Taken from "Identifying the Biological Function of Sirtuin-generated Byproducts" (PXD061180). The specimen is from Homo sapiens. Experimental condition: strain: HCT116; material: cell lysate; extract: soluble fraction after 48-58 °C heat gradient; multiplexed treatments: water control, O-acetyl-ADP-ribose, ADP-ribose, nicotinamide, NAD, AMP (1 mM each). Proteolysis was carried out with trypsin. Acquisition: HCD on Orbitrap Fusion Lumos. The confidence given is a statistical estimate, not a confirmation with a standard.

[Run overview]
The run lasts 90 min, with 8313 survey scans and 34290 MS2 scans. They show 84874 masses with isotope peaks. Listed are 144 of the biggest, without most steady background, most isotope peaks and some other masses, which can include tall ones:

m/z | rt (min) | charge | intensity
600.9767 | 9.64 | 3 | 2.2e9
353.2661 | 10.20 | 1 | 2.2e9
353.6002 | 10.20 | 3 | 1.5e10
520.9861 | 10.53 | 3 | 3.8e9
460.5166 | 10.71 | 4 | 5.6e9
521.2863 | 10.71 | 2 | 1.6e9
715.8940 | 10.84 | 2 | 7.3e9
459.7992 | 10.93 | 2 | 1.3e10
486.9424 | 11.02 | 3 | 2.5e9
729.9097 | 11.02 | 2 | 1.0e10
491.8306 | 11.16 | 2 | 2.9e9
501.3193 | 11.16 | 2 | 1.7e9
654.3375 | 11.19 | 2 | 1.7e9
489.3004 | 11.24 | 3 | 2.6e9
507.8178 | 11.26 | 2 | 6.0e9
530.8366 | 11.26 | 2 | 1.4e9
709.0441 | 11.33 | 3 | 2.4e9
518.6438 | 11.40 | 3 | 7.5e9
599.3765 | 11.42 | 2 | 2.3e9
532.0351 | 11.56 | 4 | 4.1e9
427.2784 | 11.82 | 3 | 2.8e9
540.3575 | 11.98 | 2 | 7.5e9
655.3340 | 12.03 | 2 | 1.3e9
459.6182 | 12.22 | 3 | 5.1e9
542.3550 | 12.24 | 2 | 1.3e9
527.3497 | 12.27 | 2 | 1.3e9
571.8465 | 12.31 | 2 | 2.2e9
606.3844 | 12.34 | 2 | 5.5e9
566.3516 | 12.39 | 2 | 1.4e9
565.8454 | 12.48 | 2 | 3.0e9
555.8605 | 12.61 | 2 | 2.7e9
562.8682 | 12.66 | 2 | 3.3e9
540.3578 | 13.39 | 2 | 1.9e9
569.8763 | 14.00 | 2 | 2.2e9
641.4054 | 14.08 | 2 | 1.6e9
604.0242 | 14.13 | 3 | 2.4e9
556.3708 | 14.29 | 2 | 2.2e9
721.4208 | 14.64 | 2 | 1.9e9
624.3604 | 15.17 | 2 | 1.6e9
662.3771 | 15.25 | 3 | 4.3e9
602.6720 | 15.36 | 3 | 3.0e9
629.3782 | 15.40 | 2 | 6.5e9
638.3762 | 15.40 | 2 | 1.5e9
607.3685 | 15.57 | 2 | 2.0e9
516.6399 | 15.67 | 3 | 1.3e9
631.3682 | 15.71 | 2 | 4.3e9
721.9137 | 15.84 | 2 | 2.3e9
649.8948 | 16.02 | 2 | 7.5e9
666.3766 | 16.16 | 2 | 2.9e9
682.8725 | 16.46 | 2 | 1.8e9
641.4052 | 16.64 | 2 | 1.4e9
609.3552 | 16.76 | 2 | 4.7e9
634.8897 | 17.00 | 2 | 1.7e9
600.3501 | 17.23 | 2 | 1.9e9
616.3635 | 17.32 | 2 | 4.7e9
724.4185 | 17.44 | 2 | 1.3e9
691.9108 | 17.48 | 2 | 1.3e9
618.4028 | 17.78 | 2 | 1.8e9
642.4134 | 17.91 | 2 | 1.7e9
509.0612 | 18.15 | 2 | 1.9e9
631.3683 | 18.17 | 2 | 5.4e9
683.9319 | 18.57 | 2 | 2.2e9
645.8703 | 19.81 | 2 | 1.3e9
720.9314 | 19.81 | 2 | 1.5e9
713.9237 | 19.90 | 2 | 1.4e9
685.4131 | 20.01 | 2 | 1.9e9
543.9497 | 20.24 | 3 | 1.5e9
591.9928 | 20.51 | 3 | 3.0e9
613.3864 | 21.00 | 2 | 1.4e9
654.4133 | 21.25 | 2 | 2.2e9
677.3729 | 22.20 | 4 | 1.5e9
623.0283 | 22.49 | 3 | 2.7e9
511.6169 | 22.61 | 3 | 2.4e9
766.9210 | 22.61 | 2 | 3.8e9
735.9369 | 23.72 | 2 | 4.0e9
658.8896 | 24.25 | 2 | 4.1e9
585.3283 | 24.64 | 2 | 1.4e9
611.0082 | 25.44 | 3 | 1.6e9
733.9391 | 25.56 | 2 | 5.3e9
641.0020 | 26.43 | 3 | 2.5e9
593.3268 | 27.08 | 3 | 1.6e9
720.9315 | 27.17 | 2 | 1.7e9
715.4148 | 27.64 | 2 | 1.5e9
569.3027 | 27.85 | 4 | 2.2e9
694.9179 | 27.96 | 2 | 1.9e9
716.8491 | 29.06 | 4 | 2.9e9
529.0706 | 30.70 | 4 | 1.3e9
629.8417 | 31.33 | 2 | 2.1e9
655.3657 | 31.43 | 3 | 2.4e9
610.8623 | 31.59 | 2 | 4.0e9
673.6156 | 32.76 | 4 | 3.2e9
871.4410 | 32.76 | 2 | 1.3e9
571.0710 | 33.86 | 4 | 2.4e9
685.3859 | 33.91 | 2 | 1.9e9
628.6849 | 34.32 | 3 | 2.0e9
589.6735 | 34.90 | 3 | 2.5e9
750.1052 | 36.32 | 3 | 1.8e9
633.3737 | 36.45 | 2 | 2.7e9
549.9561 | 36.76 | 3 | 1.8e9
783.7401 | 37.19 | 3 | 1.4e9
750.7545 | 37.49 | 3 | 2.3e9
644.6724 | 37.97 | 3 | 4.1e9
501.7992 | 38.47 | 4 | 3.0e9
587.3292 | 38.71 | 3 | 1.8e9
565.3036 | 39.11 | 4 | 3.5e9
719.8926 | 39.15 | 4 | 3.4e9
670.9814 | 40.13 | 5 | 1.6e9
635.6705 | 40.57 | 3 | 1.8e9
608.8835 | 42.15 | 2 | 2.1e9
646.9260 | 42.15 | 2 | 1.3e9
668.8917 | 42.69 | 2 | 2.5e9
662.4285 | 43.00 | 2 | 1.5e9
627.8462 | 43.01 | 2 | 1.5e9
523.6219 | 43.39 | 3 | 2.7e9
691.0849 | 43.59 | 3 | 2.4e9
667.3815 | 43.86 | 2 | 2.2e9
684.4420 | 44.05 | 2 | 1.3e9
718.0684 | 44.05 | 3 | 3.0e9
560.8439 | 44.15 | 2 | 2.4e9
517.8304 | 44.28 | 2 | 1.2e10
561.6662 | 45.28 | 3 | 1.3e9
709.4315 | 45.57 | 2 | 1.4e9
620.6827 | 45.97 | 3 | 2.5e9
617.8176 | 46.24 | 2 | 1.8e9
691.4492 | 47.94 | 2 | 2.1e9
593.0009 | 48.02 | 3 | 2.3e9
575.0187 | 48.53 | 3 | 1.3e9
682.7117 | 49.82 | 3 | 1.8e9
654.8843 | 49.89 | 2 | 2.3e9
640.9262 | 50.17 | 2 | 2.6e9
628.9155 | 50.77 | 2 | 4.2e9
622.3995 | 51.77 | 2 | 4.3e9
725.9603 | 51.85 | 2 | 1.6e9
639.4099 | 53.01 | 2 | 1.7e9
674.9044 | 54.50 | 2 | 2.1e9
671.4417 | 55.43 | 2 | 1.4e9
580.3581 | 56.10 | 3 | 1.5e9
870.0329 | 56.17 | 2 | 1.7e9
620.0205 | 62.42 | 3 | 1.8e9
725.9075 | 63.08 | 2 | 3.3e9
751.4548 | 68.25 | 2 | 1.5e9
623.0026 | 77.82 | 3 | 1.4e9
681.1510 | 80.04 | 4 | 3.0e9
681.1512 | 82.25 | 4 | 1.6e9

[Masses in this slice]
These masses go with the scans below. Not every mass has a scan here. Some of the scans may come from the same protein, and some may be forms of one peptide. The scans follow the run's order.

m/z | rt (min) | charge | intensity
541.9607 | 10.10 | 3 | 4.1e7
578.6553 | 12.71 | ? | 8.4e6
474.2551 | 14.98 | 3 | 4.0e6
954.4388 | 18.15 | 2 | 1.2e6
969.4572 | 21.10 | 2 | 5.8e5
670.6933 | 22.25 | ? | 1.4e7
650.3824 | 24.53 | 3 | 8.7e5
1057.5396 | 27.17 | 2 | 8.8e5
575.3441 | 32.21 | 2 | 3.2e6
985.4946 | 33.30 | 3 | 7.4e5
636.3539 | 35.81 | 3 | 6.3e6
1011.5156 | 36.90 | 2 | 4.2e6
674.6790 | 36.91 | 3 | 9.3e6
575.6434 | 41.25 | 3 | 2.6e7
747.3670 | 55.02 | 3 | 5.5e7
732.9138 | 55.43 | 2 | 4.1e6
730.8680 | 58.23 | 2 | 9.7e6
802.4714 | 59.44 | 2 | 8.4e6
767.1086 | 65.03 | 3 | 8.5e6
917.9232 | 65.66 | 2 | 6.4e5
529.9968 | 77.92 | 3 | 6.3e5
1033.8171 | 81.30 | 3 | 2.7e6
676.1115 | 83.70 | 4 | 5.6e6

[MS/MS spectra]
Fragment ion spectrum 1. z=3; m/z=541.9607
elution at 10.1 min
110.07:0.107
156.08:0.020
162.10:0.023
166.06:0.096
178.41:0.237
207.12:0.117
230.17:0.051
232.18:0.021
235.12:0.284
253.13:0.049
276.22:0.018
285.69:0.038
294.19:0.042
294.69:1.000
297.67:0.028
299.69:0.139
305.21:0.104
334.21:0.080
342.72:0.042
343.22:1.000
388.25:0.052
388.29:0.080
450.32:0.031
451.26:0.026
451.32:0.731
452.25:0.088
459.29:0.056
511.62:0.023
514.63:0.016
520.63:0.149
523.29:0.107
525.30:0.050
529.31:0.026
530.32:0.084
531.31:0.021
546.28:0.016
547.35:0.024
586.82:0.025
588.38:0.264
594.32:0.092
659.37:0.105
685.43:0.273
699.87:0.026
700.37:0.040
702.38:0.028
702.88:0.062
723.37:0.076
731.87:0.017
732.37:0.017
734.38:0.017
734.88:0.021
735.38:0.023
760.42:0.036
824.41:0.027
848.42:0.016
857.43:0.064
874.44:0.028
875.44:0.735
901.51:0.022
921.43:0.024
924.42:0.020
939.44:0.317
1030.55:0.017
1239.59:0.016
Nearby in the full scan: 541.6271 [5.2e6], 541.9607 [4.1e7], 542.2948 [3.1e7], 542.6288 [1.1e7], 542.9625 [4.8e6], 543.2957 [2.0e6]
Hits:
1. (tmtpro)-M(ox)AAETDPHK(tmtpro) [almost certain, 99%]
From: E3 ubiquitin-protein ligase UBR4 (UBR4, Q5T4S7)
Assignments:
110.07,Imm-H
207.12,internal PH-CO
235.12,internal PH
294.69,y2++
305.21,whole tag
343.22,y3++
451.26,y5++
451.32,y1
452.25,b1
459.29,b2-CH4SO
520.63,precursor-CH4SO+++
523.29,b2
530.32,b3-CH4SO
586.82,y8++
588.38,y2
594.32,b3
659.37,b4-CH4SO
685.43,y3
723.37,b4
760.42,b5-CH4SO
824.41,b5
875.44,b6-CH4SO
901.51,y5
921.43,b6-H2O
939.44,b6
1030.55,y6

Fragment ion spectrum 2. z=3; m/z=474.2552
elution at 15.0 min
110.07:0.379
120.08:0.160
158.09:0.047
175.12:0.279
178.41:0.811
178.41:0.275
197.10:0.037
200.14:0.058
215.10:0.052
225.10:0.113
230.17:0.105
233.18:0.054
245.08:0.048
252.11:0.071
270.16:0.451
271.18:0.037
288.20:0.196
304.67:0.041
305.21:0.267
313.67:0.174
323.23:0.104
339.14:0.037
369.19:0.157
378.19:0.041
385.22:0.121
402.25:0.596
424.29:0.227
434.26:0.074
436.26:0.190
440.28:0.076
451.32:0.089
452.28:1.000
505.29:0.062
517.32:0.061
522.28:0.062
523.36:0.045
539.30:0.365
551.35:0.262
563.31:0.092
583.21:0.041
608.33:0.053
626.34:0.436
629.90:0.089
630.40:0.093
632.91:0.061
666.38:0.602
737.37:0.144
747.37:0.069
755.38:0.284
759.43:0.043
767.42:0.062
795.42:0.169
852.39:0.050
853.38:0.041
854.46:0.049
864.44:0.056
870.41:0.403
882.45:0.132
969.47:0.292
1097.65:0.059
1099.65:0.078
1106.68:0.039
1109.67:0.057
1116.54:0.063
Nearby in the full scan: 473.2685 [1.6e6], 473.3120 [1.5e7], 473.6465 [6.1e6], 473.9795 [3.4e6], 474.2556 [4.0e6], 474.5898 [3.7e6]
Hits:
1. (tmtpro)-FVDESHNLR [almost certain, 99%]
From: 52 kDa repressor of the inhibitor of the protein kinase (THAP12, O43422)
Assignments:
110.07,Imm-H
120.08,Imm-F
158.09,y1-NH3
175.12,y1
197.10,internal SH-CO
215.10,internal VD
225.10,internal SH
245.08,internal DE
252.11,internal HN
270.16,y4++
271.18,y2-NH3
288.20,y2
304.67,y5-H2O++
305.21,whole tag
313.67,y5++
339.14,internal SHN
369.19,y6-H2O++
378.19,y6++
385.22,y3-NH3
402.25,y3
424.29,a1
452.28,b1
522.28,y4-NH3
523.36,a2
539.30,y4
551.35,b2
608.33,y5-H2O
626.34,y5
666.38,b3
737.37,y6-H2O
755.38,y6
767.42,a4
795.42,b4
852.39,y7-H2O
853.38,y7-NH3
854.46,a5
864.44,b5-H2O
870.41,y7
882.45,b5
969.47,y8

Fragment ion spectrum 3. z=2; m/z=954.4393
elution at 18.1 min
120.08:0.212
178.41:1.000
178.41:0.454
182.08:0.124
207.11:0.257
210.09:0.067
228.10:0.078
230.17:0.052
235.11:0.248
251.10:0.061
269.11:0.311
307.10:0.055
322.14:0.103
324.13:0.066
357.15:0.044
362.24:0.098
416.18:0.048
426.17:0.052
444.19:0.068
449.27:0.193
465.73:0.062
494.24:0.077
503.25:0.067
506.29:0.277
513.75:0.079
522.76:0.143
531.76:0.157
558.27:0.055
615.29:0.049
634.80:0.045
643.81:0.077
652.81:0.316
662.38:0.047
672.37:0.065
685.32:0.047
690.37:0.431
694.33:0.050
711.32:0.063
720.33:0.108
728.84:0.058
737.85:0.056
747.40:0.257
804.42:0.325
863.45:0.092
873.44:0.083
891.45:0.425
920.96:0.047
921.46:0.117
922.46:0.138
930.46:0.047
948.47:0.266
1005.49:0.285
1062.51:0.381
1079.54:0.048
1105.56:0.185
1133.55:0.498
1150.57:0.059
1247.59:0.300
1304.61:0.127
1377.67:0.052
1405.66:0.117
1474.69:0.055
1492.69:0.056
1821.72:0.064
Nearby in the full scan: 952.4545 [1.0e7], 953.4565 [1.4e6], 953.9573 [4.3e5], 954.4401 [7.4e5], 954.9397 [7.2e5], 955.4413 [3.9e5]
Hits:
1. (tmtpro)-GSGPSGGSGGGANGTSFSY [almost certain, 99%]
From: DnaJ homolog subfamily B member 1 (DNAJB1, P25685)
Assignments:
120.08,Imm-F
182.08,y1
207.11,internal SF-CO
235.11,internal SF
251.10,y2-H2O
269.11,y2
322.14,internal SFS
362.24,b1
416.18,y3
449.27,b2
506.29,b3
662.38,a5
672.37,b5-H2O
690.37,b5
747.40,b6
804.42,b7
863.45,a8
873.44,b8-H2O
891.45,b8
930.46,b9-H2O
948.47,b9
1005.49,b10
1062.51,b11
1105.56,a12
1133.55,b12
1247.59,b13
1304.61,b14
1377.67,a15
1405.66,b15
1474.69,b16-H2O
1492.69,b16

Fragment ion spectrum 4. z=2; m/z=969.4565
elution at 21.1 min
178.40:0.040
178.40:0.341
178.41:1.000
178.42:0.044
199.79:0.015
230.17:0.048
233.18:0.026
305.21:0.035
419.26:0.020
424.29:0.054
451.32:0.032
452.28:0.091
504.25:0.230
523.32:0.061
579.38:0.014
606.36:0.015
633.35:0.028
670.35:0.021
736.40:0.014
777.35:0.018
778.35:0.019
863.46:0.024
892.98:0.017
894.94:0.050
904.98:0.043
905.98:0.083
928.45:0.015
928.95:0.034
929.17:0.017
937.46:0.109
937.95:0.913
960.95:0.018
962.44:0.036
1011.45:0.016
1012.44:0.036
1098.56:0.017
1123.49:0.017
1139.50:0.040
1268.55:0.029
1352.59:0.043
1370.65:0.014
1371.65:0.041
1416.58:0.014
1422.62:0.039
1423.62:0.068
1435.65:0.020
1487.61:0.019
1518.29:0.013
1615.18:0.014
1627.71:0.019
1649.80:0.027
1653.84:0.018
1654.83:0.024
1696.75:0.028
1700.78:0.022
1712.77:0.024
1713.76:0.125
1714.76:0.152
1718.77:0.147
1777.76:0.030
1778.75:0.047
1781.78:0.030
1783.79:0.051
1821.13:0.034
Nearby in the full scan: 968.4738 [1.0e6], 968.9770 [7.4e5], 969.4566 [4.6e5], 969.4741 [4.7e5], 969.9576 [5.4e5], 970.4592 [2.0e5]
Hits:
1. (tmtpro)-FAM(ox)EQSFSADTGGGGR [highly likely, 90%]
From: E3 ubiquitin-protein ligase UBR4 (UBR4, Q5T4S7)
Assignments:
305.21,whole tag
424.29,a1
452.28,b1
504.25,y6
523.32,b2
606.36,b3-CH4SO
670.35,b3
777.35,y9
863.46,b5-CH4SO
1011.45,y11
1139.50,y12
1268.55,y13
1370.65,b10-CH4SO
1422.62,y15-CH4SO

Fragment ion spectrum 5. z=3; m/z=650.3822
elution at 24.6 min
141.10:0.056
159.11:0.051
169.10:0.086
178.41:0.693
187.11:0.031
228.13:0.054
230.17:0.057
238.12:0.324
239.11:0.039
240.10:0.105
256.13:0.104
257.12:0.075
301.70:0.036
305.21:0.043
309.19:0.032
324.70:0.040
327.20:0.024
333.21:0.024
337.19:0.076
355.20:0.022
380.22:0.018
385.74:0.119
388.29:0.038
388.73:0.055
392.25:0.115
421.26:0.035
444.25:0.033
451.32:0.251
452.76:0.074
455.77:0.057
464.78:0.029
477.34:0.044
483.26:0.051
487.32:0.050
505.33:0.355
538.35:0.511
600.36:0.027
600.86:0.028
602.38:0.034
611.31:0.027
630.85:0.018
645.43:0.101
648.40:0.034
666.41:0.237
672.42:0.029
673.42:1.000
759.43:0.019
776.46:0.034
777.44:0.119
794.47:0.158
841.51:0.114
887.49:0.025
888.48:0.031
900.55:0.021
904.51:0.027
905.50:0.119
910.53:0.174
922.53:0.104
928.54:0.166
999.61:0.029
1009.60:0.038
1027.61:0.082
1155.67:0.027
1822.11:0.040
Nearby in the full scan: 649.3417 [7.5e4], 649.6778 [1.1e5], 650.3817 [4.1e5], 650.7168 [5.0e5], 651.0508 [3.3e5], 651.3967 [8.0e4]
Hits:
1. (tmtpro)-SLPAPASVQQQSK(tmtpro) [almost certain, 99%]
From: E3 ubiquitin-protein ligase UBR4 (UBR4, Q5T4S7)
Assignments:
141.10,internal PA-CO
159.11,internal SV-CO
169.10,internal PA
187.11,internal SV
228.13,internal VQ
238.12,internal PAS-H2O
256.13,internal PAS
257.12,internal QQ
305.21,whole tag
324.70,y3-H2O++
337.19,internal PAPA
355.20,internal PASV
388.73,y4-H2O++
392.25,b1
451.32,y1
452.76,y5-H2O++
477.34,a2
483.26,internal PASVQ
487.32,b2-H2O
505.33,b2
538.35,y2
602.38,b3
611.31,internal PASVQQ
645.43,a4
648.40,y3-H2O
666.41,y3
673.42,b4
776.46,y4-H2O
777.44,y4-NH3
794.47,y4
841.51,b6
900.55,a7
904.51,y5-H2O
905.50,y5-NH3
910.53,b7-H2O
922.53,y5
928.54,b7
999.61,a8
1009.60,b8-H2O
1027.61,b8
1155.67,b9

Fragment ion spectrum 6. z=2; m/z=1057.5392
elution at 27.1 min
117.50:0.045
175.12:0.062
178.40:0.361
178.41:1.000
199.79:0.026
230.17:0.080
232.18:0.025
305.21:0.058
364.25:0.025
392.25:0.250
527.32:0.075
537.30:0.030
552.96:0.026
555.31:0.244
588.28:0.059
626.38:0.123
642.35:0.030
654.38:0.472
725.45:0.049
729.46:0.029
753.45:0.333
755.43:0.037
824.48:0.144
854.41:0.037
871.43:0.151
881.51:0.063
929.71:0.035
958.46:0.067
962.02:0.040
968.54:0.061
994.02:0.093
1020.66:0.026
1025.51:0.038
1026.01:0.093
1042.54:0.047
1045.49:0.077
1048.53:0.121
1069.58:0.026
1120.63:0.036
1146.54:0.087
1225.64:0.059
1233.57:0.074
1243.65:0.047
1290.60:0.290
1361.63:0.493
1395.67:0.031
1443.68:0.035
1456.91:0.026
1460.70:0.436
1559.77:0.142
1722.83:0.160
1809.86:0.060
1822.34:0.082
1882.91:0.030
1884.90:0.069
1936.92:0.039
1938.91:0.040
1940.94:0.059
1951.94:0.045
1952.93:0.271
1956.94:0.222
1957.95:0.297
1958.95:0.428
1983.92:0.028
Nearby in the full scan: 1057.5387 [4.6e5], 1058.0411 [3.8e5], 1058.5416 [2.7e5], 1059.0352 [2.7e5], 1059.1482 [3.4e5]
Hits:
1. (tmtpro)-SYVVAGSTSSPSVSYYR [almost certain, 99%]
From: Phosphoinositide 3-kinase regulatory subunit 4 (PIK3R4, Q99570)
Assignments:
175.12,y1
305.21,whole tag
364.25,a1
392.25,b1
527.32,a2
537.30,b2-H2O
555.31,b2
588.28,y4
626.38,a3
654.38,b3
725.45,a4
753.45,b4
824.48,b5
854.41,y7-NH3
871.43,y7
881.51,b6
958.46,y8
968.54,b7
1045.49,y9
1048.53,precursor-H2O++
1069.58,b8
1146.54,y10
1225.64,b10-H2O
1233.57,y11
1243.65,b10
1290.60,y12
1361.63,y13
1443.68,y14-NH3
1460.70,y14
1559.77,y15
1722.83,y16

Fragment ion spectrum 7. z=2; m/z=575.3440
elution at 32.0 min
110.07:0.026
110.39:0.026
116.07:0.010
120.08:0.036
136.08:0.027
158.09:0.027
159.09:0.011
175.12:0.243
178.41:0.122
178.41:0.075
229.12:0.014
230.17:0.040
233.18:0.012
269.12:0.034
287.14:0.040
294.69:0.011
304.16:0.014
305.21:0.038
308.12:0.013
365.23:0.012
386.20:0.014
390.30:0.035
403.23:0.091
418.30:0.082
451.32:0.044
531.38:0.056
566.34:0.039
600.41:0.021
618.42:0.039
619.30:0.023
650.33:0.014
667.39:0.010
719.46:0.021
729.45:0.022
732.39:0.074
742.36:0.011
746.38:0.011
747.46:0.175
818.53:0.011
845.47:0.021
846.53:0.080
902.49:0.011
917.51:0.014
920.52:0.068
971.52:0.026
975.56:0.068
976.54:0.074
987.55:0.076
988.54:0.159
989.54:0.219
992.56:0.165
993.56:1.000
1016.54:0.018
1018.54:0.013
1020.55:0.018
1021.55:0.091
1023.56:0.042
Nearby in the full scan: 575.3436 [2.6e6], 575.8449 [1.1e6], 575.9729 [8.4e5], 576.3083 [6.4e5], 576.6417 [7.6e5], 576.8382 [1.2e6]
Hits:
1. (tmtpro)-IISELDR [about even, 45%]
2. (tmtpro)-LISELDR [about even, 45%]
From: Centrosomal protein of 120 kDa (CEP120, Q8N960) (or a close relative)
Assignments under the best match:
158.09,y1-NH3
175.12,y1
305.21,whole tag
386.20,y3-NH3
390.30,a1
403.23,y3
418.30,b1
531.38,b2
566.34,precursor-H2O++
600.41,b3-H2O
618.42,b3
619.30,y5
719.46,a4
729.45,b4-H2O
732.39,y6
747.46,b4
975.56,b6

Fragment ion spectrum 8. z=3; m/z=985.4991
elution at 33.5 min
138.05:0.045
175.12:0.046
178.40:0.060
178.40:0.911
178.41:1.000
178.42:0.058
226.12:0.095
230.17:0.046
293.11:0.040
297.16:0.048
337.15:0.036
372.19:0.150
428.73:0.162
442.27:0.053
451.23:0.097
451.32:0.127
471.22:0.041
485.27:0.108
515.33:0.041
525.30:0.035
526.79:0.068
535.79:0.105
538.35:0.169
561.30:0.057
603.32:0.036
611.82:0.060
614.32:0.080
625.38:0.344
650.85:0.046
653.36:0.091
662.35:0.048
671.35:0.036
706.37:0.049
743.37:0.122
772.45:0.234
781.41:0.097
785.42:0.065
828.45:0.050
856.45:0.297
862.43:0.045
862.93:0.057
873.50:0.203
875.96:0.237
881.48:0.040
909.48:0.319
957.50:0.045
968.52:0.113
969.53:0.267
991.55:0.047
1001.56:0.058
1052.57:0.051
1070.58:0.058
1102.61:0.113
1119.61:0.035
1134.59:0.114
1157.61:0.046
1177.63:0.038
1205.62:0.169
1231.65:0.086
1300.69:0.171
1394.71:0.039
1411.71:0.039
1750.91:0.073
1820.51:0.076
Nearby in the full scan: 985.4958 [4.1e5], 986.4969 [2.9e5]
Hits:
1. (tmtpro)-HGDEIITSTTSNYETQTFSSK(tmtpro) [almost certain, 99%]
From: Pre-mRNA-processing-splicing factor 8 (PRPF8, Q6P2Q9)
Assignments:
372.19,b4++
428.73,b5++
442.27,b1
451.32,y1
485.27,b6++
526.79,b7-H2O++
535.79,b7++
538.35,y2
614.32,b3
625.38,y3
671.35,b10-H2O++
743.37,b4
772.45,y4
828.45,a5
856.45,b5
862.43,b13++
862.93,b13++ iso1
873.50,y5
969.53,b6
1001.56,y6
1052.57,b7-H2O
1070.58,b7
1102.61,y7
1157.61,b8
1231.65,y8
1394.71,y9

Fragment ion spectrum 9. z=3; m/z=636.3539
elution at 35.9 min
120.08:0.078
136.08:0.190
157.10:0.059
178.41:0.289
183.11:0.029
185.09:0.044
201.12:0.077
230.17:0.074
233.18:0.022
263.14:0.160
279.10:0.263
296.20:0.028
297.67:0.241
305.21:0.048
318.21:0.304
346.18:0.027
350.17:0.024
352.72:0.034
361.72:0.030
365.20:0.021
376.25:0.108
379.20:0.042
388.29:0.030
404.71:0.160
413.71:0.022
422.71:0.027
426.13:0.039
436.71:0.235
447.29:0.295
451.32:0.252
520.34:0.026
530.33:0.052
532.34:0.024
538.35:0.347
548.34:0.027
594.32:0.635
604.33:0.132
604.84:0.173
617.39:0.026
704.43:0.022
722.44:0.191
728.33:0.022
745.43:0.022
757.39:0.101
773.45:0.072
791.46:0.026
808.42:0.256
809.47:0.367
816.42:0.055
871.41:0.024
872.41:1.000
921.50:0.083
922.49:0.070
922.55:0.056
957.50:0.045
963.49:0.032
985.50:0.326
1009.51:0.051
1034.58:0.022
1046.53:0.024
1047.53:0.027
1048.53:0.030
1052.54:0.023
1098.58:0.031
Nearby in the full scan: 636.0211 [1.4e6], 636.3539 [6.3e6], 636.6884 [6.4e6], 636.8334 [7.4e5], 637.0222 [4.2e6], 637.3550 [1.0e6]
Hits:
1. (tmtpro)-AAM(ox)YDIISSPSK(tmtpro) [almost certain, 99%]
From: Nipped-B-like protein (NIPBL, Q6KC79)
Assignments:
136.08,Imm-Y
157.10,internal SP-CO
183.11,internal IS-H2O
185.09,internal SP
201.12,internal IS
279.10,internal YD
305.21,whole tag
318.21,y3++
352.72,y4-H2O++
361.72,y4++
376.25,b1
426.13,internal M(ox)YD
447.29,b2
451.32,y1
520.34,y2-H2O
530.33,b3-CH4SO
538.35,y2
594.32,b3
617.39,y3-H2O
704.43,y4-H2O
722.44,y4
757.39,b4
791.46,y5-H2O
808.42,b5-CH4SO
809.47,y5
872.41,b5
921.50,b6-CH4SO
922.55,y6
957.50,a6
985.50,b6
1034.58,b7-CH4SO
1098.58,b7

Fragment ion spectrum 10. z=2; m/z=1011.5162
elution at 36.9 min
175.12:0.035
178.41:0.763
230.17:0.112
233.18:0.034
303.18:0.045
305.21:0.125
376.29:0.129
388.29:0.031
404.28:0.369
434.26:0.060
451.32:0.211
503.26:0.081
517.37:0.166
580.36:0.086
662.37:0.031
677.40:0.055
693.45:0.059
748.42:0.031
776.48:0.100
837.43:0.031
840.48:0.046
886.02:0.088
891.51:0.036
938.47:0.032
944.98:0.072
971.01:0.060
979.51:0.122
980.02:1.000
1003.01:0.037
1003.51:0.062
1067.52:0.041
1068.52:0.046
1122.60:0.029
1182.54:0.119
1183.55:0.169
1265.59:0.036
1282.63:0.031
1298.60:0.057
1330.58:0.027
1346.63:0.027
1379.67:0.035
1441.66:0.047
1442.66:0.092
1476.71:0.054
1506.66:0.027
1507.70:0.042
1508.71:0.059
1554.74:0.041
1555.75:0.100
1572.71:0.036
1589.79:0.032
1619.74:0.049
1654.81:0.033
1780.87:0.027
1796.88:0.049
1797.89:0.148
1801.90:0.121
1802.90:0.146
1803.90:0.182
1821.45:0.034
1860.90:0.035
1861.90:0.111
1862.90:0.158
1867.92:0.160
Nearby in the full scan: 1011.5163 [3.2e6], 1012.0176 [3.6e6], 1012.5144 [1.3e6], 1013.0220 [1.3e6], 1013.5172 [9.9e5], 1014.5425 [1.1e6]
Hits:
1. (tmtpro)-VIC(cam)C(cam)TEDM(ox)LEK(tmtpro) [almost certain, 99%]
From: Methylthioribose-1-phosphate isomerase (MRI1, Q9BV20)
Assignments:
305.21,whole tag
376.29,a1
404.28,b1
451.32,y1
517.37,b2
580.36,y2
677.40,b3
693.45,y3
776.48,y4-CH4SO
837.43,b4
840.48,y4
891.51,y5-CH4SO
938.47,b5
979.51,precursor-CH4SO++
1067.52,b6
1068.52,b6 iso1
1182.54,b7
1183.55,b7 iso1
1265.59,b8-CH4SO
1441.66,y9-CH4SO
1442.66,b9
1507.70,b10-CH4SO
1508.71,b10-CH4SO iso1
1554.74,y10-CH4SO

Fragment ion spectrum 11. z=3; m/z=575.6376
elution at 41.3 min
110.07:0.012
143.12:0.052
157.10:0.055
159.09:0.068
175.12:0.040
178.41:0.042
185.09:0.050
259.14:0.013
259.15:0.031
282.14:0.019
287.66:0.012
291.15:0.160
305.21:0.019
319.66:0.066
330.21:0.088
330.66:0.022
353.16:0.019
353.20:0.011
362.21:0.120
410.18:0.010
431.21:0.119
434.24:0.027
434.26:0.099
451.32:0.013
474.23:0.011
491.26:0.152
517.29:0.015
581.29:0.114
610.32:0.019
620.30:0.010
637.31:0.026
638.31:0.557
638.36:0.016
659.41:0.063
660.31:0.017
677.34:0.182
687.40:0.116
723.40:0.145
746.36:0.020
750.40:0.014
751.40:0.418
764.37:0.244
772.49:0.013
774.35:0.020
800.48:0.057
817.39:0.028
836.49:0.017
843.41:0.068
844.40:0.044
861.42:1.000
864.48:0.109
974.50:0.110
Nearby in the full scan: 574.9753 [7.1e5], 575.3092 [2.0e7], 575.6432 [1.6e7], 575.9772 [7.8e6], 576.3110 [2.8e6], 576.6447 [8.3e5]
Hits:
1. (tmtpro)-EM(ox)GIIPSWGGTTR [almost certain, 99%]
From: Ethylmalonyl-CoA decarboxylase (ECHDC1, Q9NTX5)
Assignments:
157.10,internal PS-CO
159.09,Imm-W
175.12,y1
185.09,internal PS
259.14,y2-NH3
305.21,whole tag
330.66,y6-NH3++
431.21,y8++
434.24,y4
434.26,b1
474.23,y5-NH3
491.26,y5
517.29,b2-CH4SO
581.29,b2
610.32,a3
620.30,b3-H2O
638.31,b3
660.31,y6-NH3
677.34,y6
687.40,b4-CH4SO
723.40,a4
746.36,y7-H2O
751.40,b4
764.37,y7
800.48,b5-CH4SO
836.49,a5
843.41,y8-H2O
844.40,y8-NH3
861.42,y8
864.48,b5
974.50,y9

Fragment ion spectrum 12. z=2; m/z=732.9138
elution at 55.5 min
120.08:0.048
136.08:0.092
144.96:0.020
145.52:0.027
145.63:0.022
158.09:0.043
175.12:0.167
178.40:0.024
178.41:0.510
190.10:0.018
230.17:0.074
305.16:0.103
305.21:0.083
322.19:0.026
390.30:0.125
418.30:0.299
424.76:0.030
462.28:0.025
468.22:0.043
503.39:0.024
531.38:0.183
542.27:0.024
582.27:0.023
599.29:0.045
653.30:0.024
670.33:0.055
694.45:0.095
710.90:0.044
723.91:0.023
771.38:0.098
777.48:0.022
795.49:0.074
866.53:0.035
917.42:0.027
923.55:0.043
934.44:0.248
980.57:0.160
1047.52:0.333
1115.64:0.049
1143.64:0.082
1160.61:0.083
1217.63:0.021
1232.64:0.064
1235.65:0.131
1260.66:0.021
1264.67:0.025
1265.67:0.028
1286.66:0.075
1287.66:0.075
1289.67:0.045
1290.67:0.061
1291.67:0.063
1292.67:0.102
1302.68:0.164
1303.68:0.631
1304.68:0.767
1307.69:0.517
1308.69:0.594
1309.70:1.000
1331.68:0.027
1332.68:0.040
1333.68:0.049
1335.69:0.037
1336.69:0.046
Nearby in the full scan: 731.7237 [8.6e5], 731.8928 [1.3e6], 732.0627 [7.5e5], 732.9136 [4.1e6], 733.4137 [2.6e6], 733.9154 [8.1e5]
Hits:
1. (tmtpro)-LIYTAGGYFR [almost certain, 99%]
From: Kelch-like ECH-associated protein 1 (KEAP1, Q14145)
Assignments:
120.08,Imm-F
136.08,Imm-Y
158.09,y1-NH3
175.12,y1
305.16,y2-NH3
305.21,whole tag
322.19,y2
390.30,a1
418.30,b1
468.22,y3-NH3
503.39,a2
531.38,b2
542.27,y4
582.27,y5-NH3
599.29,y5
653.30,y6-NH3
670.33,y6
694.45,b3
723.91,precursor-H2O++
771.38,y7
777.48,b4-H2O
795.49,b4
866.53,b5
917.42,y8-NH3
923.55,b6
934.44,y8
980.57,b7
1047.52,y9
1115.64,a8
1143.64,b8

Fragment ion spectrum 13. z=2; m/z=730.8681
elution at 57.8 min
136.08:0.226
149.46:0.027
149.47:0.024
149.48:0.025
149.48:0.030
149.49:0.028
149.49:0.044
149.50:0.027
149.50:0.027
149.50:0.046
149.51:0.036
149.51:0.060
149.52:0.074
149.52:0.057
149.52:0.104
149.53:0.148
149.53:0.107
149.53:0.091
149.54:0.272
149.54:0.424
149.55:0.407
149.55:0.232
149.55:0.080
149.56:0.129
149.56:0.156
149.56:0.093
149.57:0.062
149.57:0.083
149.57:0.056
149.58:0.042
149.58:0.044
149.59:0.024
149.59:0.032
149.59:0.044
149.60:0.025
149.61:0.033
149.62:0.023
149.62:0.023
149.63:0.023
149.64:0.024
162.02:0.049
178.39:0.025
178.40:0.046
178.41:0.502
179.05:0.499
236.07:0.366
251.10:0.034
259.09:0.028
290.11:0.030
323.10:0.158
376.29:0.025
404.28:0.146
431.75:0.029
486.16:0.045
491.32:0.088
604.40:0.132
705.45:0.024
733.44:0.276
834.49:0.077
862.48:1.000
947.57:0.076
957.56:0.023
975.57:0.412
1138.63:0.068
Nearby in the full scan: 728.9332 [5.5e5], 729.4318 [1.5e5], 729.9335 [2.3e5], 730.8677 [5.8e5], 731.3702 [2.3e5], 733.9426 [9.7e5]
Hits:
1. (tmtpro)-VSLEEIYSGC(cam) [almost certain, 99%]
From: DnaJ homolog subfamily B member 1 (DNAJB1, P25685) (or a close relative)
Assignments:
136.08,Imm-Y
179.05,y1
236.07,y2
251.10,internal YS
259.09,internal EE
323.10,y3
376.29,a1
404.28,b1
486.16,y4
491.32,b2
604.40,b3
705.45,a4
733.44,b4
834.49,a5
862.48,b5
947.57,a6
957.56,b6-H2O
975.57,b6
1138.63,b7

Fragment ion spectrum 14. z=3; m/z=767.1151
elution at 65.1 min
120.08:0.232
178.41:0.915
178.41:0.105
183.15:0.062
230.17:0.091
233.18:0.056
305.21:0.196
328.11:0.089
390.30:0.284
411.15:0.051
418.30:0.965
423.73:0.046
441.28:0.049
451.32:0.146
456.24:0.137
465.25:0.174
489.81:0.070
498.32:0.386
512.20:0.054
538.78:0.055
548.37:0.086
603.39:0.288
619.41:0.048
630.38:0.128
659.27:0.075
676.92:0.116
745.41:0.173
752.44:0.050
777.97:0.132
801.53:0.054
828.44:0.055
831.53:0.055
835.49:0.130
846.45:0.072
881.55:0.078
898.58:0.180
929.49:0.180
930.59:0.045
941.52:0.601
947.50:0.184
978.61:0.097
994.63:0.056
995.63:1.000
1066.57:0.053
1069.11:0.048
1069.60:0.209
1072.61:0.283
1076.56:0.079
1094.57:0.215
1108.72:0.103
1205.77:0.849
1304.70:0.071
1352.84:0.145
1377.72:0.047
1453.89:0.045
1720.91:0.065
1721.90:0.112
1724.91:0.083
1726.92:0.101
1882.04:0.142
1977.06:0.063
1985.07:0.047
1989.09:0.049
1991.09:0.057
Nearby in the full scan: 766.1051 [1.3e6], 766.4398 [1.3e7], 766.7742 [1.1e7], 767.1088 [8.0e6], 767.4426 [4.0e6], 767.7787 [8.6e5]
Hits:
1. (tmtpro)-LPDDTTFPLPPPRPK(tmtpro) [almost certain, 99%]
From: ADP-ribosylation factor-binding protein GGA1 (GGA1, Q9UJY5)
Assignments:
120.08,Imm-F
305.21,whole tag
328.11,internal PDD
390.30,a1
418.30,b1
441.28,y5-NH3++
451.32,y1
489.81,y6-NH3++
498.32,y6++
548.37,y2
603.39,y8++
630.38,b3
676.92,y9++
745.41,b4
777.97,y11++
801.53,y4
828.44,b5-H2O
835.49,y12++
846.45,b5
881.55,y5-NH3
898.58,y5
929.49,b6-H2O
941.52,y14++
947.50,b6
978.61,y6-NH3
995.63,y6
1066.57,a7
1076.56,b7-H2O
1094.57,b7
1108.72,y7
1205.77,y8
1304.70,b9
1352.84,y9
1453.89,y10
1882.04,y14

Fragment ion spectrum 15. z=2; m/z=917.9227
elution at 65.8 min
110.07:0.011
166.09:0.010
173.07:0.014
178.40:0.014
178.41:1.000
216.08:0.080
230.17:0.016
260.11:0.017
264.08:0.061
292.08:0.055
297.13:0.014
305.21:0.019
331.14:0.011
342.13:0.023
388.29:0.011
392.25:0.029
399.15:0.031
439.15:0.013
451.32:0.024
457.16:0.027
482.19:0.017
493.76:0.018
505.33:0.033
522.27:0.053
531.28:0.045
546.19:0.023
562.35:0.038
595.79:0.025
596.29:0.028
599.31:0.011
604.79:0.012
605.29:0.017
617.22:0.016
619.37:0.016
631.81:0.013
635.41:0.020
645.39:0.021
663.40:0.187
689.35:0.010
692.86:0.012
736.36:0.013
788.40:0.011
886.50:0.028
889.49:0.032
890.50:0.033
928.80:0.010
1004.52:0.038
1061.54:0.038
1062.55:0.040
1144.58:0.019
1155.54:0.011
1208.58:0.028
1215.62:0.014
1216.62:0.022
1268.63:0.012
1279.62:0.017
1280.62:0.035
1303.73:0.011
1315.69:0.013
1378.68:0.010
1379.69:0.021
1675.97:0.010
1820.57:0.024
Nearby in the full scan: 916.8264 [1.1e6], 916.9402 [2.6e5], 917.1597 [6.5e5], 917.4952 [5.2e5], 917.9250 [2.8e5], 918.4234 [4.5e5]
Hits:
1. (tmtpro)-SLGTPEDGM(ox)AVC(cam)MF [almost certain, 99%]
From: Ethylmalonyl-CoA decarboxylase (ECHDC1, Q9NTX5)
Assignments:
166.09,y1
297.13,y2
305.21,whole tag
331.14,internal AVC(cam)
342.13,internal PED
392.25,b1
399.15,internal PEDG
439.15,y3-H2O
457.16,y3
505.33,b2
546.19,internal PEDGM(ox)
562.35,b3
617.22,internal PEDGM(ox)A
635.41,a4
645.39,b4-H2O
663.40,b4
889.49,b6
890.50,b6 iso1
1004.52,b7
1061.54,b8
1062.55,b8 iso1
1144.58,b9-CH4SO
1208.58,b9
1215.62,b10-CH4SO
1279.62,b10
1378.68,b11

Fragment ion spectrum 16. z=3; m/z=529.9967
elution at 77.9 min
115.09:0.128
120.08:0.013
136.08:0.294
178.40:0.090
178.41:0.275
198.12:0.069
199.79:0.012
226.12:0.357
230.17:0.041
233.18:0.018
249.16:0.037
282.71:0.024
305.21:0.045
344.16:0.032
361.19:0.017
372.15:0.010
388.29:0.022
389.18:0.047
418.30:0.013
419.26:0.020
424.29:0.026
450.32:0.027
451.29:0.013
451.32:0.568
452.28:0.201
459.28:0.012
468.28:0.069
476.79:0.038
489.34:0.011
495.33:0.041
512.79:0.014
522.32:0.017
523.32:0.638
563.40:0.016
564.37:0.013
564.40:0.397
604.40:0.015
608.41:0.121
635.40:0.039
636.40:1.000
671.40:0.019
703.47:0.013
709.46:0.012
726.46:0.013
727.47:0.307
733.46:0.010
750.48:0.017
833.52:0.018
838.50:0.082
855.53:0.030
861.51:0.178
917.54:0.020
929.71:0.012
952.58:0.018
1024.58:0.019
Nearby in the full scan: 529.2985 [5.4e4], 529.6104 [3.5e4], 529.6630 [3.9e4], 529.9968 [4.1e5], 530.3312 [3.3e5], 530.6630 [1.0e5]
Hits:
1. (tmtpro)-FALPQYLK(tmtpro) [almost certain, 99%]
From: Alpha-S2-casein (CSN1S2, P02663, Bos taurus), a common contaminant
Assignments:
120.08,Imm-F
136.08,Imm-Y
198.12,internal PQ-CO
226.12,internal PQ
282.71,y2++
305.21,whole tag
389.18,internal PQY
424.29,a1
451.32,y1
452.28,b1
468.28,y5-NH3++
476.79,y5++
495.33,a2
523.32,b2
564.40,y2
608.41,a3
636.40,b3
709.46,y3-H2O
727.47,y3
733.46,b4
833.52,a5
838.50,y4-NH3
855.53,y4
861.51,b5
952.58,y5
1024.58,b6

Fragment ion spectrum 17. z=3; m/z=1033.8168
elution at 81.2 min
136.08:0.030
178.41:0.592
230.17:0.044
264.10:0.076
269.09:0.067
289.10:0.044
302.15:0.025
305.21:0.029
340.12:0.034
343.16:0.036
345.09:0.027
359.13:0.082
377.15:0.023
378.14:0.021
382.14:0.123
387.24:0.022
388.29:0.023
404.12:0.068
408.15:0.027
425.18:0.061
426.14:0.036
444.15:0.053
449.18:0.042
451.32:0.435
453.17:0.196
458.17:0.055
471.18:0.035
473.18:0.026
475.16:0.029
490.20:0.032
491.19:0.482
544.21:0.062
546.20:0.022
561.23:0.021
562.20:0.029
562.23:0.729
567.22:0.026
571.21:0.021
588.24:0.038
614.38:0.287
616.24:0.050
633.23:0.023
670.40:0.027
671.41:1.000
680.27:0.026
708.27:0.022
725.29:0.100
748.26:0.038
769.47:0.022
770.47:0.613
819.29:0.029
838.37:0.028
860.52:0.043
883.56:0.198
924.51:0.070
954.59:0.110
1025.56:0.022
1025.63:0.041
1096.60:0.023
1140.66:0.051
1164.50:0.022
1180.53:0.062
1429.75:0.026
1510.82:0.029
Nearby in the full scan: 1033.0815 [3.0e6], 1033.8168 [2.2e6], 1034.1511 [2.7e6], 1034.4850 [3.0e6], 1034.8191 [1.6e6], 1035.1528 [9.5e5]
Hits: unknown

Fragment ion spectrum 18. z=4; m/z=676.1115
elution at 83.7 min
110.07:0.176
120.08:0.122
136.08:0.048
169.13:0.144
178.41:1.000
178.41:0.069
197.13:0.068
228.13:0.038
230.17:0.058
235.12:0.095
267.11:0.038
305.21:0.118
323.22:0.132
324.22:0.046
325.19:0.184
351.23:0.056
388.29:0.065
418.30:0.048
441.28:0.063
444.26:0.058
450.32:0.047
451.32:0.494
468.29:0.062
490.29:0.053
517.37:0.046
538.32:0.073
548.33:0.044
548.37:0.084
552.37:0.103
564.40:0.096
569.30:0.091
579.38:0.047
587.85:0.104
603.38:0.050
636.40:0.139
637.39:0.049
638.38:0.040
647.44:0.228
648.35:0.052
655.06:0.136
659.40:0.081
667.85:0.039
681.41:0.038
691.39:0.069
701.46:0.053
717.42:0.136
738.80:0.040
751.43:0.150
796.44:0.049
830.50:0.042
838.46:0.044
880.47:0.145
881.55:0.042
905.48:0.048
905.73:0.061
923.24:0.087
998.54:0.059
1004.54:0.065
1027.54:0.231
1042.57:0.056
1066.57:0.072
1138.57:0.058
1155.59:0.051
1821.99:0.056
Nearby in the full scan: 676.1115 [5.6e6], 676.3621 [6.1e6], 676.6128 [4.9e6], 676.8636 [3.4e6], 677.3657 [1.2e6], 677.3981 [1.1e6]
Hits:
1. (tmtpro)-NALNIGM(ox)VEEVLQSSDETK(tmtpro) [highly likely, 90%]
From: Ethylmalonyl-CoA decarboxylase (ECHDC1, Q9NTX5)
Assignments:
305.21,whole tag
451.32,y1
490.29,b2
552.37,y2
603.38,b3
681.41,y3
717.42,b4
796.44,y4
830.50,b5

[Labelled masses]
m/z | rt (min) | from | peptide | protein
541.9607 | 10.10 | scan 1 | (tmtpro)-M(ox)AAETDPHK(tmtpro) | UBR4
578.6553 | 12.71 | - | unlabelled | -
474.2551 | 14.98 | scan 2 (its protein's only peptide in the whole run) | (tmtpro)-FVDESHNLR | THAP12 (rests on one peptide)
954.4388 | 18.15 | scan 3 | (tmtpro)-GSGPSGGSGGGANGTSFSY | DNAJB1
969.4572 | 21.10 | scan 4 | (tmtpro)-FAM(ox)EQSFSADTGGGGR | UBR4
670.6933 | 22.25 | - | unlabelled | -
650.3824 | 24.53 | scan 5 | (tmtpro)-SLPAPASVQQQSK(tmtpro) | UBR4
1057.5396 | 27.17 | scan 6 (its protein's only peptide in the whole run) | (tmtpro)-SYVVAGSTSSPSVSYYR | PIK3R4 (rests on one peptide)
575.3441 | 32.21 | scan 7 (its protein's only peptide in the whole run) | (tmtpro)-IISELDR (I or L uncertain) | CEP120 (or a close relative) (rests on one peptide)
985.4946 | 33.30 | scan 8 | (tmtpro)-HGDEIITSTTSNYETQTFSSK(tmtpro) | PRPF8
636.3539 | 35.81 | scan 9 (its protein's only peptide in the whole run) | (tmtpro)-AAM(ox)YDIISSPSK(tmtpro) | NIPBL (rests on one peptide)
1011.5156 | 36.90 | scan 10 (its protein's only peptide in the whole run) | (tmtpro)-VIC(cam)C(cam)TEDM(ox)LEK(tmtpro) | MRI1 (rests on one peptide)
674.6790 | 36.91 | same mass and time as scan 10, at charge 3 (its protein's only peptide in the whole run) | (tmtpro)-VIC(cam)C(cam)TEDM(ox)LEK(tmtpro) | MRI1 (rests on one peptide)
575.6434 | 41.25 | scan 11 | (tmtpro)-EM(ox)GIIPSWGGTTR | ECHDC1
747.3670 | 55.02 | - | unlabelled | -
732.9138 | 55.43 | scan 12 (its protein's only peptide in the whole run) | (tmtpro)-LIYTAGGYFR | KEAP1 (rests on one peptide)
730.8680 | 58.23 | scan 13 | (tmtpro)-VSLEEIYSGC(cam) | DNAJB1 (or a close relative)
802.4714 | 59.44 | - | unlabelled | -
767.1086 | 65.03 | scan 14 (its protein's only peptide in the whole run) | (tmtpro)-LPDDTTFPLPPPRPK(tmtpro) | GGA1 (rests on one peptide)
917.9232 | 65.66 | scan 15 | (tmtpro)-SLGTPEDGM(ox)AVC(cam)MF | ECHDC1
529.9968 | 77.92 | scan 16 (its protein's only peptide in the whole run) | (tmtpro)-FALPQYLK(tmtpro) | CSN1S2 of Bos taurus, a contaminant (rests on one peptide)
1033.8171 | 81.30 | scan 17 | unlabelled | -
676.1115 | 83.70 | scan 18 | (tmtpro)-NALNIGM(ox)VEEVLQSSDETK(tmtpro) | ECHDC1

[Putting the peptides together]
- Scans 1, 4 and 5: 3 peptides of E3 ubiquitin-protein ligase UBR4 (UBR4, Q5T4S7). These scans cover residues 1142-1150, 2514-2526 and 4968-4983 of its 5183 residues.
- Scans 3 and 13: 2 peptides of DnaJ homolog subfamily B member 1 (DNAJB1, P25685). These scans cover residues 74-92 and 170-179 of its 340 residues. 1 of the peptides could also come from a close relative.
- Scans 11, 15 and 18: 3 peptides of Ethylmalonyl-CoA decarboxylase (ECHDC1, Q9NTX5). These scans cover residues 122-135, 186-198 and 222-240 of its 307 residues.